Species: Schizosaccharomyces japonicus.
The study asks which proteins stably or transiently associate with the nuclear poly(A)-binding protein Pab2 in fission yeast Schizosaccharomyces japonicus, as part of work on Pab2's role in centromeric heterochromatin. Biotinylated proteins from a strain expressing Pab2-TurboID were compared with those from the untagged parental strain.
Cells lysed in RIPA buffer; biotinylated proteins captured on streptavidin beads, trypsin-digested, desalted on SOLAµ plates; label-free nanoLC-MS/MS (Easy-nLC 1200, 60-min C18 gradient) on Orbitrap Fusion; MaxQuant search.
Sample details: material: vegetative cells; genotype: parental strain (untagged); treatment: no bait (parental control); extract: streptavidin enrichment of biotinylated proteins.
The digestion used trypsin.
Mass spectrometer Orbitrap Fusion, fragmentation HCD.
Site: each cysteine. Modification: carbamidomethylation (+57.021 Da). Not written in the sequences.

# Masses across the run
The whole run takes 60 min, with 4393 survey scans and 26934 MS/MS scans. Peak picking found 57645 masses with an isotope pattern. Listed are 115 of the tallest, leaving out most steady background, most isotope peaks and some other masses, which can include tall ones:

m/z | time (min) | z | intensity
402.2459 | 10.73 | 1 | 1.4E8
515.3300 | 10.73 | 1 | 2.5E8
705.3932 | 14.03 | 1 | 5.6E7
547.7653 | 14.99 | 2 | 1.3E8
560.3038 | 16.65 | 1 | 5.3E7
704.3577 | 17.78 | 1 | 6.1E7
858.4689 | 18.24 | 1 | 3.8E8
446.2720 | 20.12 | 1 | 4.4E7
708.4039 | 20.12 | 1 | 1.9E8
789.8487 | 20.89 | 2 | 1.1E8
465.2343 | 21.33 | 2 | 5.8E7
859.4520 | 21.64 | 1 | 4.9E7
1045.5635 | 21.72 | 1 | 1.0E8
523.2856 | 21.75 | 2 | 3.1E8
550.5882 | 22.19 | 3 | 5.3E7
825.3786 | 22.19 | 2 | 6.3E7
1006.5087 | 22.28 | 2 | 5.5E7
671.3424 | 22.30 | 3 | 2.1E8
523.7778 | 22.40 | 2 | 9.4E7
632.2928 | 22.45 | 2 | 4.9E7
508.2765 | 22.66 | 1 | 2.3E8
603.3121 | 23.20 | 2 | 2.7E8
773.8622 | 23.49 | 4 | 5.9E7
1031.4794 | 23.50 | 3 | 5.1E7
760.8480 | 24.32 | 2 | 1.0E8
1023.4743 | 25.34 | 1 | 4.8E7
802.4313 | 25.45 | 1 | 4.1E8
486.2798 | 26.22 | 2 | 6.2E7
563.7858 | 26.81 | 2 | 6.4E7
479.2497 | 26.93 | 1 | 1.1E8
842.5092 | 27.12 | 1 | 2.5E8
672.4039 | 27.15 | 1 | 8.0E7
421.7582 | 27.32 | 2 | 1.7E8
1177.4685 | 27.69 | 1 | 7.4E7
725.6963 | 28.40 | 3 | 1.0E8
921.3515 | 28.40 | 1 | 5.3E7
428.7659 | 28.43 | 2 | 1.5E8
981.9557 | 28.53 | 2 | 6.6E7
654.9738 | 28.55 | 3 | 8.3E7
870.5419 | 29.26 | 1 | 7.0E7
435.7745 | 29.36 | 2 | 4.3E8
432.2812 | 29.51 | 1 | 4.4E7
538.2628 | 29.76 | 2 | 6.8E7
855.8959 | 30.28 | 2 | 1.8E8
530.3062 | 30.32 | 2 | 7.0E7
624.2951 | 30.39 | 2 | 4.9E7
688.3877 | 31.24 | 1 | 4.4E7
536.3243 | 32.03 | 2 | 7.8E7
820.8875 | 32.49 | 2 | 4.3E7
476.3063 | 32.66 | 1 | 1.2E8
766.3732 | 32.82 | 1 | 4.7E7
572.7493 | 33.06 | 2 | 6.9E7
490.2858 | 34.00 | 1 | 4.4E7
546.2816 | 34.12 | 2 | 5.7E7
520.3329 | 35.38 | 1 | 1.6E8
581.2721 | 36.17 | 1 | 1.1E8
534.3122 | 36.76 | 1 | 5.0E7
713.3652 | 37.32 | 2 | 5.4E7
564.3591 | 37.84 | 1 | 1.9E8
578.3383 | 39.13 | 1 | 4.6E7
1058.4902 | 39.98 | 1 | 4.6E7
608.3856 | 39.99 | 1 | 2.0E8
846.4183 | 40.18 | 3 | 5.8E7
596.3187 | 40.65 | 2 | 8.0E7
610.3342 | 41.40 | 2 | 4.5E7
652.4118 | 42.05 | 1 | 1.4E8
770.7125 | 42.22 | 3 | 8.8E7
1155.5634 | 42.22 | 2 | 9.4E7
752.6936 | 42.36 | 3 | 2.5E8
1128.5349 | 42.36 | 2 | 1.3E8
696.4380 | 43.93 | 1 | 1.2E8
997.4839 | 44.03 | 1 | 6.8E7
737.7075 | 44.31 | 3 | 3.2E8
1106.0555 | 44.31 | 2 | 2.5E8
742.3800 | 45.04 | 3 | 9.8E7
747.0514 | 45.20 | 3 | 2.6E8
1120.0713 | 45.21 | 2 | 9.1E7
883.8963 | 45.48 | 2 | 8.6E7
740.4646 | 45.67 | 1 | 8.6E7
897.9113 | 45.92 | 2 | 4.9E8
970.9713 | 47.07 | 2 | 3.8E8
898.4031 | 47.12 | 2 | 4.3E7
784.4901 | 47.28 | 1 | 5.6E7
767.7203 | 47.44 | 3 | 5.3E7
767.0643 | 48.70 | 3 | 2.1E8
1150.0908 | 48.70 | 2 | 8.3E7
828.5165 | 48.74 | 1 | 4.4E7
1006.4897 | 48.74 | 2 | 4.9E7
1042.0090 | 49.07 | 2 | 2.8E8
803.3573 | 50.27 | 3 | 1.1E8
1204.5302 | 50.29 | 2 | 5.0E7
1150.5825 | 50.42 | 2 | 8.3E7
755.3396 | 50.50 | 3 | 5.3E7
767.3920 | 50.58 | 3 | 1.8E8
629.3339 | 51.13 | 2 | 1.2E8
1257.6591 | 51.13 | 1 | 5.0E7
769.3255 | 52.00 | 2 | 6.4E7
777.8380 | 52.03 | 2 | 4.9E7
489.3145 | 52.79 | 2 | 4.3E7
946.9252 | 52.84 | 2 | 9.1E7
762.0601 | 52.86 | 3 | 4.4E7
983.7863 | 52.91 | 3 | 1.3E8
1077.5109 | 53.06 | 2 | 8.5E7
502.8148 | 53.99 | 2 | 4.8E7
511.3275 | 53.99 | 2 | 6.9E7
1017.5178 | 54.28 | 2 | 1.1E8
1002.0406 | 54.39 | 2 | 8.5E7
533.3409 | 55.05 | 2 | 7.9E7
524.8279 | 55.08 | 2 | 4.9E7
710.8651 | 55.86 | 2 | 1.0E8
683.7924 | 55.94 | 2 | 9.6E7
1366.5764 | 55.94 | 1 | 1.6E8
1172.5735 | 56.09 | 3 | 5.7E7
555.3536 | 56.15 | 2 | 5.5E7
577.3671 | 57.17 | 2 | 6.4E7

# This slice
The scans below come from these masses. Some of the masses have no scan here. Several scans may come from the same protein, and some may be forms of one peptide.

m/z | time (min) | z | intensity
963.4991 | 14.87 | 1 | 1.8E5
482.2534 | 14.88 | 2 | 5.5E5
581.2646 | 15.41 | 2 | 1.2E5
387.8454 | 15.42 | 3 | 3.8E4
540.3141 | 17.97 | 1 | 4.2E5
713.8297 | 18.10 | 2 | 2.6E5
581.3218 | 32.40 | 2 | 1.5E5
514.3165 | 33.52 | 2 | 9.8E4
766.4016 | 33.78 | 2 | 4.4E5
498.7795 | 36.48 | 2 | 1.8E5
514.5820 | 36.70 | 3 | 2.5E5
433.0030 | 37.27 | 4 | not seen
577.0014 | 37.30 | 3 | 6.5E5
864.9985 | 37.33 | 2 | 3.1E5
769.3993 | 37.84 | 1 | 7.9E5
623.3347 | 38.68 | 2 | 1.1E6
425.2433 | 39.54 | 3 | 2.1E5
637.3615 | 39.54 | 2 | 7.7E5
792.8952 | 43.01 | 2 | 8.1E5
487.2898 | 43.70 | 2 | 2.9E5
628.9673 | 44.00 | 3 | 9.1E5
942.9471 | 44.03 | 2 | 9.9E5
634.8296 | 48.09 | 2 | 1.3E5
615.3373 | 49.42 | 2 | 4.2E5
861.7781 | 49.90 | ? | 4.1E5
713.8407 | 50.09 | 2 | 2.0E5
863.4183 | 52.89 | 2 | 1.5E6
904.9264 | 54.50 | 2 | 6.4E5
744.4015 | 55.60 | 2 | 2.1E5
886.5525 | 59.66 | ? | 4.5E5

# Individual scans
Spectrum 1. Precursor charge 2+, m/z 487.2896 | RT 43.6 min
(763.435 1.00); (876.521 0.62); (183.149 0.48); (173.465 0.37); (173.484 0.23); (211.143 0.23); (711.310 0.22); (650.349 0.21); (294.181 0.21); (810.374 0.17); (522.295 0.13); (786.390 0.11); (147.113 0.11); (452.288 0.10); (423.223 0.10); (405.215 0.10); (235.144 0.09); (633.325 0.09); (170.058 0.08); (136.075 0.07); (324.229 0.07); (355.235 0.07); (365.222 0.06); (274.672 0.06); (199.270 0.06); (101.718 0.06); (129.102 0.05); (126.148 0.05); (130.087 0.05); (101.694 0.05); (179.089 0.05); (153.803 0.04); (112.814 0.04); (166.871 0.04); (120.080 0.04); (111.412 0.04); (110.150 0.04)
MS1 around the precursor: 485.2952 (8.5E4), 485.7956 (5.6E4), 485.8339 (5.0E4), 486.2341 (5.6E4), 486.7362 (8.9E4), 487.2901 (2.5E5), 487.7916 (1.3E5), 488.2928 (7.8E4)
Fragment annotation:
- 147.113: y1
- 294.181: y2
- 423.223: y3
- 522.295: y4
- 650.349: y5
- 763.435: y6
- 876.521: y7
- 211.143: b2
- 324.229: b3
- 452.288: b4
- 129.102: y1-18
- 130.087: y1-17
- 405.215: y3-18
- 633.325: y5-17
- 183.149: a2
- 355.235: int(LLQ)
- 120.080: imm F
Match: PLLQVEFK
Chance of being right: 0.99
From: Heat shock protein S (SJAG_01186, B6JZZ7)

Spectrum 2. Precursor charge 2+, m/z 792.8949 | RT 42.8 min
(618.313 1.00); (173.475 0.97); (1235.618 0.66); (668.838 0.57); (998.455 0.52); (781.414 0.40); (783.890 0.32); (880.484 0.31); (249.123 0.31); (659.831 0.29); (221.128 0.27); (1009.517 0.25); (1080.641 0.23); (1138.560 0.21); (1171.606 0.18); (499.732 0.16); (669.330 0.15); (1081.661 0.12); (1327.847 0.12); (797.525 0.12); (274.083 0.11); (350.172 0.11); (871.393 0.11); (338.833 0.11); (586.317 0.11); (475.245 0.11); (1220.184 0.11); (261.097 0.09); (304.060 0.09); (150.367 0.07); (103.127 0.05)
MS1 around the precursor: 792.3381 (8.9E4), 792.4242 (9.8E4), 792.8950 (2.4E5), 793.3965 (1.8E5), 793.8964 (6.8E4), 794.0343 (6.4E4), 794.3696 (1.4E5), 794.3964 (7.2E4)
Fragment annotation:
- 781.414: y7
- 880.484: y8
- 1009.517: y9
- 1138.560: y10
- 1235.618: y11
- 618.313: y11^2+
- 668.838: y12^2+
- 249.123: b2
- 350.172: b3
- 586.317: y11-64^2+
- 659.831: y12-18^2+
- 221.128: a2
- 783.890: prec-18^2+
Match: TFTPEEVSSM(+15.99)VLTK
Chance of being right: 0.90
From: Heat shock protein S (SJAG_01186, B6JZZ7)

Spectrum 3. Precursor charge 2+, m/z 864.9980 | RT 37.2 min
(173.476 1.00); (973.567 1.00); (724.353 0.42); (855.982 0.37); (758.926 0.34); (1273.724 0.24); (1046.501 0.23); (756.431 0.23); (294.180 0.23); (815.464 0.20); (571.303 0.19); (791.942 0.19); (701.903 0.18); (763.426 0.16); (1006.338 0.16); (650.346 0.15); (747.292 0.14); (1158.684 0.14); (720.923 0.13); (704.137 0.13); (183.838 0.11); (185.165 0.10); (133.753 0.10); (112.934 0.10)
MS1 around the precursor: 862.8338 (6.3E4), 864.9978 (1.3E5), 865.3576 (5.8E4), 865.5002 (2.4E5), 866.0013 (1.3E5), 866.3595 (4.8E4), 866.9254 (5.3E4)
Compared with scan 1, this peptide measures about 755.42 Da heavier. Recurring here: scan 1's y2, y5 and y6.
Fragment annotation:
- 294.180: y2
- 650.346: y5
- 763.426: y6
- 973.567: y8
- 1158.684: y10
- 1273.724: y11
- 758.926: y13^2+
- 815.464: y14^2+
- 571.303: b5
- 756.431: b7
- 791.942: b14^2+
- 185.165: a2
- 855.982: prec-18^2+
Match: VIDKDGKPLLQVEFK
Chance of being right: 0.99
From: Heat shock protein S (SJAG_01186, B6JZZ7)

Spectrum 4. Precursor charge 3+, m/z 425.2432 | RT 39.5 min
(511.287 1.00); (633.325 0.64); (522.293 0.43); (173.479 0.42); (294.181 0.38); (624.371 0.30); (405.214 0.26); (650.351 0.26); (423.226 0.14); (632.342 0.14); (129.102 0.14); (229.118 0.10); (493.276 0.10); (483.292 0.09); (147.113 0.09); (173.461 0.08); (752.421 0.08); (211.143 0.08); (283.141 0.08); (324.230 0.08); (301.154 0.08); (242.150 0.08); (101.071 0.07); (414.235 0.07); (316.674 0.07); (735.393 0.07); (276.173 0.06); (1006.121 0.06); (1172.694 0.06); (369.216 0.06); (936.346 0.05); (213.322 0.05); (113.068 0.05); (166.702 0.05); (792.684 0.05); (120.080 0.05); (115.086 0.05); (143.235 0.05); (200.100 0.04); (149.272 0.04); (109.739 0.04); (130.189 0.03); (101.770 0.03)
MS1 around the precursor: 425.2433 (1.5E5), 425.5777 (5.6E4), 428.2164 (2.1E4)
Against scan 1, this peptide measures about 300.14 Da heavier. Recurring here: that scan's y1, y2, y3, y4 and y5. Moved by the same mass: scan 1's b2 to 511.287 (b5 here), b3 to 624.371 (b6 here).
Fragment annotation:
- 147.113: y1
- 294.181: y2
- 423.226: y3
- 522.293: y4
- 650.351: y5
- 301.154: b3
- 511.287: b5
- 624.371: b6
- 129.102: y1-18
- 405.214: y3-18
- 632.342: y5-18
- 633.325: y5-17
- 316.674: y5-18^2+
- 283.141: b3-18
- 493.276: b5-18
- 483.292: a5
- 211.143: int(PL)
- 229.118: int(VE)
- 242.150: int(LQ)
- 324.230: int(PLL)
- 101.071: imm Q
- 120.080: imm F
Match: DGKPLLQVEFK
Chance of being right: 0.99
From: Heat shock protein S (SJAG_01186, B6JZZ7)

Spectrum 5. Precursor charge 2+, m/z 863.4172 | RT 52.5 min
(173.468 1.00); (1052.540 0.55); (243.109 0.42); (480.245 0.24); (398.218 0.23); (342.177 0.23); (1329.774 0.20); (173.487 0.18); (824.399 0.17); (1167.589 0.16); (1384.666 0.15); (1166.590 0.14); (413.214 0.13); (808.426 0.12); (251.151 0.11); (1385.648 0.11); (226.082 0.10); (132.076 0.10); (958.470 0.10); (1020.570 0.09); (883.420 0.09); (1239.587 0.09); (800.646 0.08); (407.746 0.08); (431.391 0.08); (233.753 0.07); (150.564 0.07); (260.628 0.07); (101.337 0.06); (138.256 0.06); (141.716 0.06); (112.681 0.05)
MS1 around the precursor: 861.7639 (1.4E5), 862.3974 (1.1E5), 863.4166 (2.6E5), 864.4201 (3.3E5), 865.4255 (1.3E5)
Fragment annotation:
- 480.245: y4
- 808.426: y7
- 1052.540: y9
- 1166.590: y10
- 1384.666: y12
- 243.109: b2
- 342.177: b3
- 413.214: b4
- 226.082: b2-17
- 1167.589: y10 13C
Match: NQVAM(+15.99)NPFNTIFDAK
Chance of being right: 0.99
From: Heat shock protein S (SJAG_01186, B6JZZ7)

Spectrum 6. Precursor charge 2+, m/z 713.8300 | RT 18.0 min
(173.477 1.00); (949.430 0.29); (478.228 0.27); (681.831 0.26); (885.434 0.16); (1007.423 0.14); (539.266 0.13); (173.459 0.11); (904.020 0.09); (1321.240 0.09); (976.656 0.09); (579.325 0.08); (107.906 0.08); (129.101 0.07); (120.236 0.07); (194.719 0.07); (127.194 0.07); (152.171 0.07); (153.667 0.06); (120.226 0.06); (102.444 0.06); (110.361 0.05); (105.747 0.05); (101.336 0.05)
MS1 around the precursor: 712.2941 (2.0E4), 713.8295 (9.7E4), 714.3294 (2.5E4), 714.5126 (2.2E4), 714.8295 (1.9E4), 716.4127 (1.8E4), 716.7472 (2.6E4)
Fragment annotation:
- 949.430: y8
- 478.228: b4
- 129.101: y1-18
- 885.434: y8-64
- 681.831: prec-64^2+
Match: KFSDPEVQSDM(+15.99)K
Chance of being right: 0.60
From: Heat shock protein S (SJAG_01186, B6JZZ7), if the peptide is right

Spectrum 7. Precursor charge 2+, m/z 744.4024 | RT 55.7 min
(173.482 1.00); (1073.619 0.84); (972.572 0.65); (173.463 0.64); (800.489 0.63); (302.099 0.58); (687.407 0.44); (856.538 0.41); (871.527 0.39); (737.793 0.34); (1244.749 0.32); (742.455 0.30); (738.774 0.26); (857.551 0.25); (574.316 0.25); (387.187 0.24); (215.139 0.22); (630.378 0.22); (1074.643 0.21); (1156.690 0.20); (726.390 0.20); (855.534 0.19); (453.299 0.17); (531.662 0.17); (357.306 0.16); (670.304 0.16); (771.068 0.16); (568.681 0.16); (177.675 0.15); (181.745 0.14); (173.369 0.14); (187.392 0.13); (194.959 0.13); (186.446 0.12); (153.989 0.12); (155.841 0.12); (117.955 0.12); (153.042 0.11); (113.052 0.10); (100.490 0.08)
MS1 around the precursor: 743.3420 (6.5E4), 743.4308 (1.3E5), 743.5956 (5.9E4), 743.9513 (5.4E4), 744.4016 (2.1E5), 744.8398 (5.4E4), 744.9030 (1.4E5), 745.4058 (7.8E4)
Fragment annotation:
- 574.316: y6
- 687.407: y7
- 800.489: y8
- 871.527: y9
- 972.572: y10
- 1073.619: y11
- 302.099: b3
- 670.304: b7-18
Match: GEDLTTALLDAGLAK
Chance of being right: 0.99
From: RNA-binding protein Snd1 (snd1, B6K4Z1)

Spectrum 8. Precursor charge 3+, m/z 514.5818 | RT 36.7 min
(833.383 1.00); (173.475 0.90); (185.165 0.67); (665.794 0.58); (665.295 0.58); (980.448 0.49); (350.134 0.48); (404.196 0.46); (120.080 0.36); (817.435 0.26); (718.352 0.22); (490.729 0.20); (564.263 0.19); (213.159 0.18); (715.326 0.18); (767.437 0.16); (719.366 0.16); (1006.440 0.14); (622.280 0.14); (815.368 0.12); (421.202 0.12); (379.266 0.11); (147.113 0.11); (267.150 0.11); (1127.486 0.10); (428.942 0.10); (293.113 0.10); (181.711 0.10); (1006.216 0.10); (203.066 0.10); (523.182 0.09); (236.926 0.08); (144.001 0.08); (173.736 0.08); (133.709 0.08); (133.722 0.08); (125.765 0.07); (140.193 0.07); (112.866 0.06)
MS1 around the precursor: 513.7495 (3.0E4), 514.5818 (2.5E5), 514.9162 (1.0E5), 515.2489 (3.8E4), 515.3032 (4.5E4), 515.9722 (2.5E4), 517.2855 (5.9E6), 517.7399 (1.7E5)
Fragment annotation:
- 147.113: y1
- 404.196: y3
- 718.352: y6
- 833.383: y7
- 980.448: y8
- 490.729: y8^2+
- 564.263: y9^2+
- 665.295: y11^2+
- 213.159: b2
- 815.368: y7-18
- 185.165: a2
- 203.066: int(SD)
- 350.134: int(SDF)
- 120.080: imm F
- 665.794: y11^2+ 13C
Match: LVSDFFN(+0.98)GKEPCK
Chance of being right: 0.99
From: Heat shock protein S (SJAG_01186, B6JZZ7)

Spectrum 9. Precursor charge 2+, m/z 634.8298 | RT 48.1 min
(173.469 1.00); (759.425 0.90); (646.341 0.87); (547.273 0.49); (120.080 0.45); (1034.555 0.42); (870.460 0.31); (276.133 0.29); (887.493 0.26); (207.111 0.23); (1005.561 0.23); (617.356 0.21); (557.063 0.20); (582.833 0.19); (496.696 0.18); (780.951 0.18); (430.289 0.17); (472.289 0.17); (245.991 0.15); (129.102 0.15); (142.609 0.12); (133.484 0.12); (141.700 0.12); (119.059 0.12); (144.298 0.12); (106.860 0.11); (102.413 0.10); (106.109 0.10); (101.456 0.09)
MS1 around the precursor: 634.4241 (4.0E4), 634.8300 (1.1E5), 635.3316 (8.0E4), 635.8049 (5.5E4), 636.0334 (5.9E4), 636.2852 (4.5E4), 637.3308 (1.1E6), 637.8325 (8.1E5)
Fragment annotation:
- 547.273: y5
- 646.341: y6
- 759.425: y7
- 1034.555: y9
- 129.102: y1-18
- 870.460: y8-17
- 207.111: a2
- 276.133: int(FQ)
- 120.080: imm F
Match: FSFQIVGDEVK
Chance of being right: 0.99
From: RNA-binding protein Snd1 (snd1, B6K4Z1)

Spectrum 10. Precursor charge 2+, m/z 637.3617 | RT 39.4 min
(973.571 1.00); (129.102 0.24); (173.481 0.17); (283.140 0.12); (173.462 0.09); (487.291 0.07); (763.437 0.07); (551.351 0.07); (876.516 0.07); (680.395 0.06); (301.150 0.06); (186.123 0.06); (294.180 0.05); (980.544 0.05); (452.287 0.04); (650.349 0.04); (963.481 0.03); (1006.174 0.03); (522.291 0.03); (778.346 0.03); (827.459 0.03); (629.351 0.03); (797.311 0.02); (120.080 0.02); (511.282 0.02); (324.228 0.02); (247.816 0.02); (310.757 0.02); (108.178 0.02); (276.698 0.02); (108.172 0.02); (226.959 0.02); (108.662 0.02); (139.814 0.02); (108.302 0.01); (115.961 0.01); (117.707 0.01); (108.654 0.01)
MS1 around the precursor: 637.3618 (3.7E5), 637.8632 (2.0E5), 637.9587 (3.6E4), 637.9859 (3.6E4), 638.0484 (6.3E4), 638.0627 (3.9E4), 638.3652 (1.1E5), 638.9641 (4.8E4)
The same neutral mass as scan 4, at another charge and at about the same time. The peaks in common include that scan's b3, b5, y2, y4 and y5.
Fragment annotation:
- 294.180: y2
- 522.291: y4
- 650.349: y5
- 763.437: y6
- 876.516: y7
- 973.571: y8
- 487.291: y8^2+
- 301.150: b3
- 511.282: b5
- 980.544: b9
- 129.102: y1-18
- 283.140: b3-18
- 186.123: int(GK)
- 324.228: int(PLL)
- 452.287: int(PLLQ)
- 551.351: int(PLLQV)
- 680.395: int(PLLQVE)
- 120.080: imm F
Match: DGKPLLQVEFK
Chance of being right: 0.99
From: Heat shock protein S (SJAG_01186, B6JZZ7)

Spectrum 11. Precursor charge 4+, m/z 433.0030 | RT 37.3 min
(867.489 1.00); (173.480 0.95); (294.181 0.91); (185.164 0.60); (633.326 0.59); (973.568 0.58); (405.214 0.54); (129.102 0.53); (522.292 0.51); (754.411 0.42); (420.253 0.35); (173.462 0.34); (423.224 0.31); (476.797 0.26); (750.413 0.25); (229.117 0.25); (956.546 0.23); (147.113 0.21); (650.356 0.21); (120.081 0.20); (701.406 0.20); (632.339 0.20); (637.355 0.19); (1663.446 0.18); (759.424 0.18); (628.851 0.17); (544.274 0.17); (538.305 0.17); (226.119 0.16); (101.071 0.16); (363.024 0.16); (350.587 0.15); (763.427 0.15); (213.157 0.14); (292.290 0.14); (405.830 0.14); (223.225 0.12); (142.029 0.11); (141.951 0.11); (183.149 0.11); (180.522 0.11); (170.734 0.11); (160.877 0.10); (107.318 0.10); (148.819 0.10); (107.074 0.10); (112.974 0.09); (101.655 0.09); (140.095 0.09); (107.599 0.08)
Same neutral mass as scan 3, in a different charge state and at about the same time. The peaks in common include scan 3's y2, y5, y6 and y8.
Fragment annotation:
- 147.113: y1
- 294.181: y2
- 423.224: y3
- 522.292: y4
- 650.356: y5
- 763.427: y6
- 973.568: y8
- 637.355: y11^2+
- 701.406: y12^2+
- 213.157: b2
- 129.102: y1-18
- 405.214: y3-18
- 632.339: y5-18
- 633.326: y5-17
- 956.546: y8-17
- 628.851: y11-17^2+
- 750.413: y13-17^2+
- 185.164: a2
- 229.117: int(ID)
- 101.071: imm Q
- 120.081: imm F
Match: VIDKDGKPLLQVEFK
Chance of being right: 0.99
From: Heat shock protein S (SJAG_01186, B6JZZ7)

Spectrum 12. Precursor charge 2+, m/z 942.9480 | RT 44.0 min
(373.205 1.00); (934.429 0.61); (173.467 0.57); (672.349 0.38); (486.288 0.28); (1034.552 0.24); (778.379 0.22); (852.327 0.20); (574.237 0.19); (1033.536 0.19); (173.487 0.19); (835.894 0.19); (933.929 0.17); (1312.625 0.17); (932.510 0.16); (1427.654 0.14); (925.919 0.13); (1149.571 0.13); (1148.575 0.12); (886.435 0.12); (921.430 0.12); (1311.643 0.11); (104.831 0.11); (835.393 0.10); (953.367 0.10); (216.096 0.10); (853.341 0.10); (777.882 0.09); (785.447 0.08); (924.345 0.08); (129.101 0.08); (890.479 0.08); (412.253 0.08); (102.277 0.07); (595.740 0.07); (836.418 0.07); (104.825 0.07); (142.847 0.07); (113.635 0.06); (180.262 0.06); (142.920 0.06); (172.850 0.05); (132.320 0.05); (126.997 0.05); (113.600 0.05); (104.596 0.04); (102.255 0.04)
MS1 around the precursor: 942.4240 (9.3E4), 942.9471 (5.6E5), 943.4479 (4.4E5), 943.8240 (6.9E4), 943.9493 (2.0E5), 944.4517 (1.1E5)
Fragment annotation:
- 373.205: y3
- 486.288: y4
- 672.349: y6
- 932.510: y8
- 1033.536: y9
- 1148.575: y10
- 1311.643: y11
- 777.882: y13^2+
- 835.393: y14^2+
- 216.096: b2
- 574.237: b5
- 852.327: b7
- 953.367: b8
- 129.101: y1-18
- 933.929: prec-18^2+
- 934.429: prec-17^2+
- 835.894: y14^2+ 13C
- 1149.571: y10 13C
Match: NTDKDYDTFLGELPEK
Chance of being right: 0.99
From: Cofilin (adf1, B6K344)

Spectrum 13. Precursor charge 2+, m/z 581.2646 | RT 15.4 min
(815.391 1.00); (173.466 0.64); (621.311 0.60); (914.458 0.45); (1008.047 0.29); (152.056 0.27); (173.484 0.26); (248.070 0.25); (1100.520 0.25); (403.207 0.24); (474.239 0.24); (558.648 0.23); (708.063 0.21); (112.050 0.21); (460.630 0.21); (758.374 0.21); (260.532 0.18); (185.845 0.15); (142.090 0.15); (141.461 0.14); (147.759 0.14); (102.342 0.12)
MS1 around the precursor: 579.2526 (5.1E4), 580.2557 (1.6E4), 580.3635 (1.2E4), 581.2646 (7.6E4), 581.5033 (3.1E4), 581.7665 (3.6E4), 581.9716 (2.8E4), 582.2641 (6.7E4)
Fragment annotation:
- 403.207: y3
- 474.239: y4
- 621.311: y5
- 758.374: y6
- 815.391: y7
- 914.458: y8
- 248.070: b2
Match: SCVGHFANNR
Chance of being right: 0.99
From: Heat shock protein S (SJAG_01186, B6JZZ7)

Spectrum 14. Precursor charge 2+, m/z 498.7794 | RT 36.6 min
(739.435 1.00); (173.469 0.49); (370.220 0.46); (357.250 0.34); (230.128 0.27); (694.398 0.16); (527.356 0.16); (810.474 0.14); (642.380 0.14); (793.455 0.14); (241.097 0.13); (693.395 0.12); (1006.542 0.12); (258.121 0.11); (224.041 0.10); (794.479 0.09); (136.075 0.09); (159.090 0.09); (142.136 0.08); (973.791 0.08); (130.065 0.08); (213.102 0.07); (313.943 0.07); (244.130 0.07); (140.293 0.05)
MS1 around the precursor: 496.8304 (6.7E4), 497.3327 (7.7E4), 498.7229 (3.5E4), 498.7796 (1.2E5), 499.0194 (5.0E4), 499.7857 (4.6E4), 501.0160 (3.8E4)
Fragment annotation:
- 357.250: y3
- 527.356: y5
- 642.380: y6
- 739.435: y7
- 370.220: y7^2+
- 810.474: y8
- 258.121: b2
- 793.455: y8-17
- 230.128: a2
- 159.090: imm W
Match: WAPDVAPIK
Chance of being right: 0.99
From: Cofilin (adf1, B6K344)

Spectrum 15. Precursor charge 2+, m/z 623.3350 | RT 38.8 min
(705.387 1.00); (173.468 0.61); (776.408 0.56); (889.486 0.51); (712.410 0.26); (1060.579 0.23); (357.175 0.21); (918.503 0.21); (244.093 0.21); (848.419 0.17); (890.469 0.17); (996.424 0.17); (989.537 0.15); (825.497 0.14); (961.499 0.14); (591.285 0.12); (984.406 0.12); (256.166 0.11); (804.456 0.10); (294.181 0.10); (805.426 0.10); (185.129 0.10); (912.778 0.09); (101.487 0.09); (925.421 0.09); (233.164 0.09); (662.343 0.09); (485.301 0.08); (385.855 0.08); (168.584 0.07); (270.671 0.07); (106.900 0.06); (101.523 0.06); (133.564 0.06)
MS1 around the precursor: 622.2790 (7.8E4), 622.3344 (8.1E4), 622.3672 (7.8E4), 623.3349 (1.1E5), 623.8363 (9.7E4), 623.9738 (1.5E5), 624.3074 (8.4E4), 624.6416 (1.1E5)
Fragment annotation:
- 776.408: y7
- 889.486: y8
- 244.093: b3
- 357.175: b4
- 712.410: y7-64
- 825.497: y8-64
Match: DAGLIAGM(+15.99)NVLR
Chance of being right: 0.90
From: Heat shock protein S (SJAG_01186, B6JZZ7)

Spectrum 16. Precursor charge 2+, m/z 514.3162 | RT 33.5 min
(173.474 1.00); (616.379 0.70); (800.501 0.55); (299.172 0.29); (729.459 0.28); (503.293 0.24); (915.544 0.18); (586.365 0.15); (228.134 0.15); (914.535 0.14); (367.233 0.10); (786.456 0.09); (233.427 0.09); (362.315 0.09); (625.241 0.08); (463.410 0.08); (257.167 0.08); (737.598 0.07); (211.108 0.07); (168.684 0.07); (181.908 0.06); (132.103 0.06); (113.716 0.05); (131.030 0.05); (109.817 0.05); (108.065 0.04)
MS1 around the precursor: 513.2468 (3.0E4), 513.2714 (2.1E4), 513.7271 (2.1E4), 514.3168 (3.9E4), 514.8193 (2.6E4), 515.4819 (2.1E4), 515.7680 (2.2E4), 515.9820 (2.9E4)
Fragment annotation:
- 503.293: y4
- 616.379: y5
- 729.459: y6
- 800.501: y7
- 914.535: y8
- 228.134: b2
- 299.172: b3
- 211.108: b2-17
Match: INAIITQVR
Chance of being right: 0.99
From: RNA-binding protein Snd1 (snd1, B6K4Z1)

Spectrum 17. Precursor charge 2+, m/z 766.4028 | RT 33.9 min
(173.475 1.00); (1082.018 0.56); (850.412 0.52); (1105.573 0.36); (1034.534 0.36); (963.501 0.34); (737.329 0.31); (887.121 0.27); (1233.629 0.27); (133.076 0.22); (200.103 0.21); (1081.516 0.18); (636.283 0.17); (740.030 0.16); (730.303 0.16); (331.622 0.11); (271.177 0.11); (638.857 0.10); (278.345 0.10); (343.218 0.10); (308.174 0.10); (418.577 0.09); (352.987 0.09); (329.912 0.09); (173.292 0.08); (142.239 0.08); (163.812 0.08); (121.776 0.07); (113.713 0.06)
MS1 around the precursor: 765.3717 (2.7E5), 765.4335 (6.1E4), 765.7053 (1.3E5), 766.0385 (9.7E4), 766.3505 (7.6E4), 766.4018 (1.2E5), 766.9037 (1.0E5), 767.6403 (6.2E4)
Fragment annotation:
- 636.283: y6
- 737.329: y7
- 850.412: y8
- 963.501: y9
- 1034.534: y10
- 1105.573: y11
- 1233.629: y12
- 200.103: b3
Match: GAAVQAAILTGDTSEK
Chance of being right: 0.99
From: Heat shock protein S (SJAG_01186, B6JZZ7)

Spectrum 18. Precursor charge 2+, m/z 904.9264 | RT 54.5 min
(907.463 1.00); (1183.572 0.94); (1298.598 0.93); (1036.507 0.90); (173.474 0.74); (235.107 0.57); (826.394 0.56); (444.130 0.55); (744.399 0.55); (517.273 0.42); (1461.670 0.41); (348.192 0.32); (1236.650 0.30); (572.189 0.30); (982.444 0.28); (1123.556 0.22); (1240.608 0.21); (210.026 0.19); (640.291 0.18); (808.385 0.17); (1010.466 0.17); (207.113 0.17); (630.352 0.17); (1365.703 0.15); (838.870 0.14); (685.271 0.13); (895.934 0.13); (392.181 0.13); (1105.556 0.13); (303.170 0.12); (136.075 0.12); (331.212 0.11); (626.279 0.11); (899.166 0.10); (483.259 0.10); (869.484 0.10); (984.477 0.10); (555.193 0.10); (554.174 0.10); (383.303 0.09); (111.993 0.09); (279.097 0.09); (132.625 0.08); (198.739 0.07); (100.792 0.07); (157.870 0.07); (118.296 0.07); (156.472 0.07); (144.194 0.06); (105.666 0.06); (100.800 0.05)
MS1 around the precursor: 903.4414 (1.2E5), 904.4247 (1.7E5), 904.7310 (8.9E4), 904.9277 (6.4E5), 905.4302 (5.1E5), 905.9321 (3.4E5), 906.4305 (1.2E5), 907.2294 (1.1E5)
Fragment annotation:
- 331.212: y3
- 517.273: y5
- 630.352: y6
- 744.399: y7
- 907.463: y8
- 1036.507: y9
- 1183.572: y10
- 1298.598: y11
- 1461.670: y12
- 235.107: b2
- 348.192: b3
- 626.279: b5
- 207.113: a2
- 279.097: int(YD)
- 392.181: int(IYD)
- 136.075: imm Y
Match: YAIYDFEYNLGEGVR
Chance of being right: 0.99
From: Cofilin (adf1, B6K344)

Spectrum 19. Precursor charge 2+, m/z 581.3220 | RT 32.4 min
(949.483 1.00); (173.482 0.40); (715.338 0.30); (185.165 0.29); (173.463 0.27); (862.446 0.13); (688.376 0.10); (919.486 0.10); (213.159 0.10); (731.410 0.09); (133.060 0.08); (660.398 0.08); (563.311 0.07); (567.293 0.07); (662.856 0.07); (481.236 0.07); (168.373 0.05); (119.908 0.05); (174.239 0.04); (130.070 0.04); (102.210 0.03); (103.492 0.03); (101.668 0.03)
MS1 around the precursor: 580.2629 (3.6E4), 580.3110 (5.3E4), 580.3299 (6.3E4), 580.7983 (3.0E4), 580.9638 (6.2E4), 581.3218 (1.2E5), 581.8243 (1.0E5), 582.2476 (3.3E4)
Fragment annotation:
- 660.398: y6
- 862.446: y8
- 949.483: y9
- 213.159: b2
- 185.165: a2
Match: VISSDSLEIAK
Chance of being right: 0.90
From: RNA-binding protein Snd1 (snd1, B6K4Z1)

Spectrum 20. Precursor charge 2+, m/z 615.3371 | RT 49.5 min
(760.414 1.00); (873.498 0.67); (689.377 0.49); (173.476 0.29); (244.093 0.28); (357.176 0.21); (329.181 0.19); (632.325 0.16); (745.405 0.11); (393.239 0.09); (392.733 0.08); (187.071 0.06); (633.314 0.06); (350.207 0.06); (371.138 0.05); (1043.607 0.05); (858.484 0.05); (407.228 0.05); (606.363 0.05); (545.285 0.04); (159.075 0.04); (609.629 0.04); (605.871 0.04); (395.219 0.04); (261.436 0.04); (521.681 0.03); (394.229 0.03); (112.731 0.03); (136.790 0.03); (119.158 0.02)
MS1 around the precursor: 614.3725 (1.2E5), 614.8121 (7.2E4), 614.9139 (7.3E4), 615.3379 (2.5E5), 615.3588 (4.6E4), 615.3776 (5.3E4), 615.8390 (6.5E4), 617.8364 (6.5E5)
Against scan 15, the neutral mass is about 16.00 Da lighter. The peaks in common include that scan's b3 and b4. Moved by the same mass: that scan's y7 to 760.414, y8 to 873.498.
Fragment annotation:
- 689.377: y6
- 760.414: y7
- 873.498: y8
- 1043.607: y10
- 187.071: b2
- 244.093: b3
- 357.176: b4
- 159.075: a2
- 329.181: a4
Match: DAGLIAGMNVLR
Chance of being right: 0.90
From: Heat shock protein S (SJAG_01186, B6JZZ7)

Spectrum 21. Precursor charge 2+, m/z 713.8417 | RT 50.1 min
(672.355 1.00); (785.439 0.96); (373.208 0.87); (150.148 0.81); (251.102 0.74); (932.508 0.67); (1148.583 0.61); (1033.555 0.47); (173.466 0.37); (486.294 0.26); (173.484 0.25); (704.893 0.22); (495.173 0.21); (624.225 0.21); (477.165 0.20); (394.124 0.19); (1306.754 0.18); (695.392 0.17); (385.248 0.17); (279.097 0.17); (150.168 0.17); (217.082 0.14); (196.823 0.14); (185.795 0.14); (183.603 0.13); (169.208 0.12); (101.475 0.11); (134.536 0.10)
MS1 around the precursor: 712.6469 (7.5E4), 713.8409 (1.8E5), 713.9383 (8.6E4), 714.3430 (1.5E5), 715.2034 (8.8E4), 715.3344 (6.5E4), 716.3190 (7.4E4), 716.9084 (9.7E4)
Relative to scan 12, this peptide measures about 458.21 Da lighter. Shared peaks include scan 12's y3, y4, y6, y8, y9 and y10. Shifted by that mass: that scan's b7 to 394.124 (b3 here).
Fragment annotation:
- 373.208: y3
- 486.294: y4
- 672.355: y6
- 785.439: y7
- 932.508: y8
- 1033.555: y9
- 1148.583: y10
- 279.097: b2
- 394.124: b3
- 495.173: b4
- 477.165: b4-18
- 624.225: b5-18
- 251.102: a2
- 217.082: int(DT)
Match: DYDTFLGELPEK
Chance of being right: 0.99
From: Cofilin (adf1, B6K344)

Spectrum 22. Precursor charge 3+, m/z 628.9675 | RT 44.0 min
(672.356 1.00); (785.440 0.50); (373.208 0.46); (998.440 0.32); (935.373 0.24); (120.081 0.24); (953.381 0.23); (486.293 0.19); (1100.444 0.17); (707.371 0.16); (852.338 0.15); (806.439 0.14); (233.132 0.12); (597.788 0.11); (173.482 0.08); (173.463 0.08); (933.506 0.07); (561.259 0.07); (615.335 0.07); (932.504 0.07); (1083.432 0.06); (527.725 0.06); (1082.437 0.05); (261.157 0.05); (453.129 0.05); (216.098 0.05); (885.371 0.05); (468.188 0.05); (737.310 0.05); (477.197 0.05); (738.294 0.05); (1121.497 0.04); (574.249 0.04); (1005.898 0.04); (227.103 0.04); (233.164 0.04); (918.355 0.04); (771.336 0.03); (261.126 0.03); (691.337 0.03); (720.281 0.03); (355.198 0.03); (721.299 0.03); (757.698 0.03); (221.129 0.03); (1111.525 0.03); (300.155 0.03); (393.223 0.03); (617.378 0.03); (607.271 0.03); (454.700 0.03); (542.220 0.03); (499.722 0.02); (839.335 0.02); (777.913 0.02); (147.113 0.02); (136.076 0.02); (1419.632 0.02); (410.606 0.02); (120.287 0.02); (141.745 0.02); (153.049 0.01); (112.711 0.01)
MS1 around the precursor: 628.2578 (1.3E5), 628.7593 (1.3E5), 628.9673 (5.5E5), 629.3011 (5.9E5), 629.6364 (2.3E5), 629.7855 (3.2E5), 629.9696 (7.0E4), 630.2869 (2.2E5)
Same neutral mass as scan 12, in a different charge state and at about the same time. Recurring here: that scan's b2, b5, b7, b8, y3, y4, y6 and y8.
Fragment annotation:
- 147.113: y1
- 373.208: y3
- 486.293: y4
- 615.335: y5
- 672.356: y6
- 785.440: y7
- 393.223: y7^2+
- 932.504: y8
- 216.098: b2
- 574.249: b5
- 737.310: b6
- 852.338: b7
- 953.381: b8
- 477.197: b8^2+
- 1100.444: b9
- 607.271: b10^2+
- 355.198: y3-18
- 720.281: b6-17
- 935.373: b8-18
- 468.188: b8-18^2+
- 1082.437: b9-18
- 1083.432: b9-17
- 542.220: b9-17^2+
- 227.103: int(PE)
- 233.164: int(FL-28)
- 261.157: int(FL)
- 300.155: int(LGE)
- 120.081: imm F
- 136.076: imm Y
- 933.506: y8 13C
Match: NTDKDYDTFLGELPEK
Chance of being right: 0.99
From: Cofilin (adf1, B6K344)

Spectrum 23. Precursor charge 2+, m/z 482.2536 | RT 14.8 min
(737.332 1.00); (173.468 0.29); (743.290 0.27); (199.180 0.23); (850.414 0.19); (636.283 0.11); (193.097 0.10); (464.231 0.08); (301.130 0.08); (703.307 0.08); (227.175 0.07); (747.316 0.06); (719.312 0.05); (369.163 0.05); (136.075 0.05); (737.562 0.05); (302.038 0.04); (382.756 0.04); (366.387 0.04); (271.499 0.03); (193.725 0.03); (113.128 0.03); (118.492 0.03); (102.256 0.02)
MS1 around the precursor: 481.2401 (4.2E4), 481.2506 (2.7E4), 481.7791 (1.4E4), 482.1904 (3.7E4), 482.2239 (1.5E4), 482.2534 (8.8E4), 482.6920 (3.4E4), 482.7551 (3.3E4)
Against scan 17, the neutral mass is about 568.30 Da lighter. Recurring here: that scan's y6, y7 and y8.
Fragment annotation:
- 464.231: y4
- 636.283: y6
- 737.332: y7
- 369.163: y7^2+
- 850.414: y8
- 227.175: b2
- 719.312: y7-18
- 199.180: a2
Match: ILTGDTSEK
Chance of being right: 0.99
From: Heat shock protein S (SJAG_01186, B6JZZ7)

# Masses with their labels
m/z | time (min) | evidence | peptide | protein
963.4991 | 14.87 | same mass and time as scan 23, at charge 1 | ILTGDTSEK | Heat shock protein S (B6JZZ7)
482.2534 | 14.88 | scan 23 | ILTGDTSEK | Heat shock protein S (B6JZZ7)
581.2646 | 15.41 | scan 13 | SCVGHFANNR | Heat shock protein S (B6JZZ7)
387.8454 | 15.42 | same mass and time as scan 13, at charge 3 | SCVGHFANNR | Heat shock protein S (B6JZZ7)
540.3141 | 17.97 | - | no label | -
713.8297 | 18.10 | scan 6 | KFSDPEVQSDM(+15.99)K (uncertain) | Heat shock protein S (B6JZZ7), if the peptide is right
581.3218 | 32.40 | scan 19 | VISSDSLEIAK | snd1
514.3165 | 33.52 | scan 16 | INAIITQVR | snd1
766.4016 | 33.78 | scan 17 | GAAVQAAILTGDTSEK | Heat shock protein S (B6JZZ7)
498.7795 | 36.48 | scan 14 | WAPDVAPIK | adf1
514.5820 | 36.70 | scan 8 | LVSDFFN(+0.98)GKEPCK | Heat shock protein S (B6JZZ7)
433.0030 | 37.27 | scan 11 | VIDKDGKPLLQVEFK | Heat shock protein S (B6JZZ7)
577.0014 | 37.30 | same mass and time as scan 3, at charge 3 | VIDKDGKPLLQVEFK | Heat shock protein S (B6JZZ7)
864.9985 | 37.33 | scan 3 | VIDKDGKPLLQVEFK | Heat shock protein S (B6JZZ7)
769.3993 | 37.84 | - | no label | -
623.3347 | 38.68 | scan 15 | DAGLIAGM(+15.99)NVLR | Heat shock protein S (B6JZZ7)
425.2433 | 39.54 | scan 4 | DGKPLLQVEFK | Heat shock protein S (B6JZZ7)
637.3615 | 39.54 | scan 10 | DGKPLLQVEFK | Heat shock protein S (B6JZZ7)
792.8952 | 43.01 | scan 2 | TFTPEEVSSM(+15.99)VLTK | Heat shock protein S (B6JZZ7)
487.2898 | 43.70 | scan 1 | PLLQVEFK | Heat shock protein S (B6JZZ7)
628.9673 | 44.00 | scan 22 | NTDKDYDTFLGELPEK | adf1
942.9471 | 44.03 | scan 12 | NTDKDYDTFLGELPEK | adf1
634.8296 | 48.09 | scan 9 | FSFQIVGDEVK | snd1
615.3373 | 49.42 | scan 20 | DAGLIAGMNVLR | Heat shock protein S (B6JZZ7)
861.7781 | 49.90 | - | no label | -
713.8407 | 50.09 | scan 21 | DYDTFLGELPEK | adf1
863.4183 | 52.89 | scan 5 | NQVAM(+15.99)NPFNTIFDAK | Heat shock protein S (B6JZZ7)
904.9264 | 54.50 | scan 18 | YAIYDFEYNLGEGVR | adf1
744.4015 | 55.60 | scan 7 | GEDLTTALLDAGLAK | snd1
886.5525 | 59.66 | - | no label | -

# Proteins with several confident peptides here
- Scans 1, 2, 3, 4, 5, 8, 10, 11, 13, 15, 17, 20 and 23: 10 peptides of Heat shock protein S (SJAG_01186, B6JZZ7). These scans cover residues 14-23, 55-69, 92-106, 111-124, 158-169, 347-359 and 370-385 of its 643 residues. Scan 6 may belong here too.
- Scans 7, 9, 16 and 19: 4 peptides of RNA-binding protein Snd1 (snd1, B6K4Z1). These scans cover residues 91-105, 168-176, 330-340 and 657-667 of its 871 residues.
- Scans 12, 14, 18, 21 and 22: 4 peptides of Cofilin (adf1, B6K344). These scans cover residues 45-60, 64-78 and 86-94 of its 137 residues.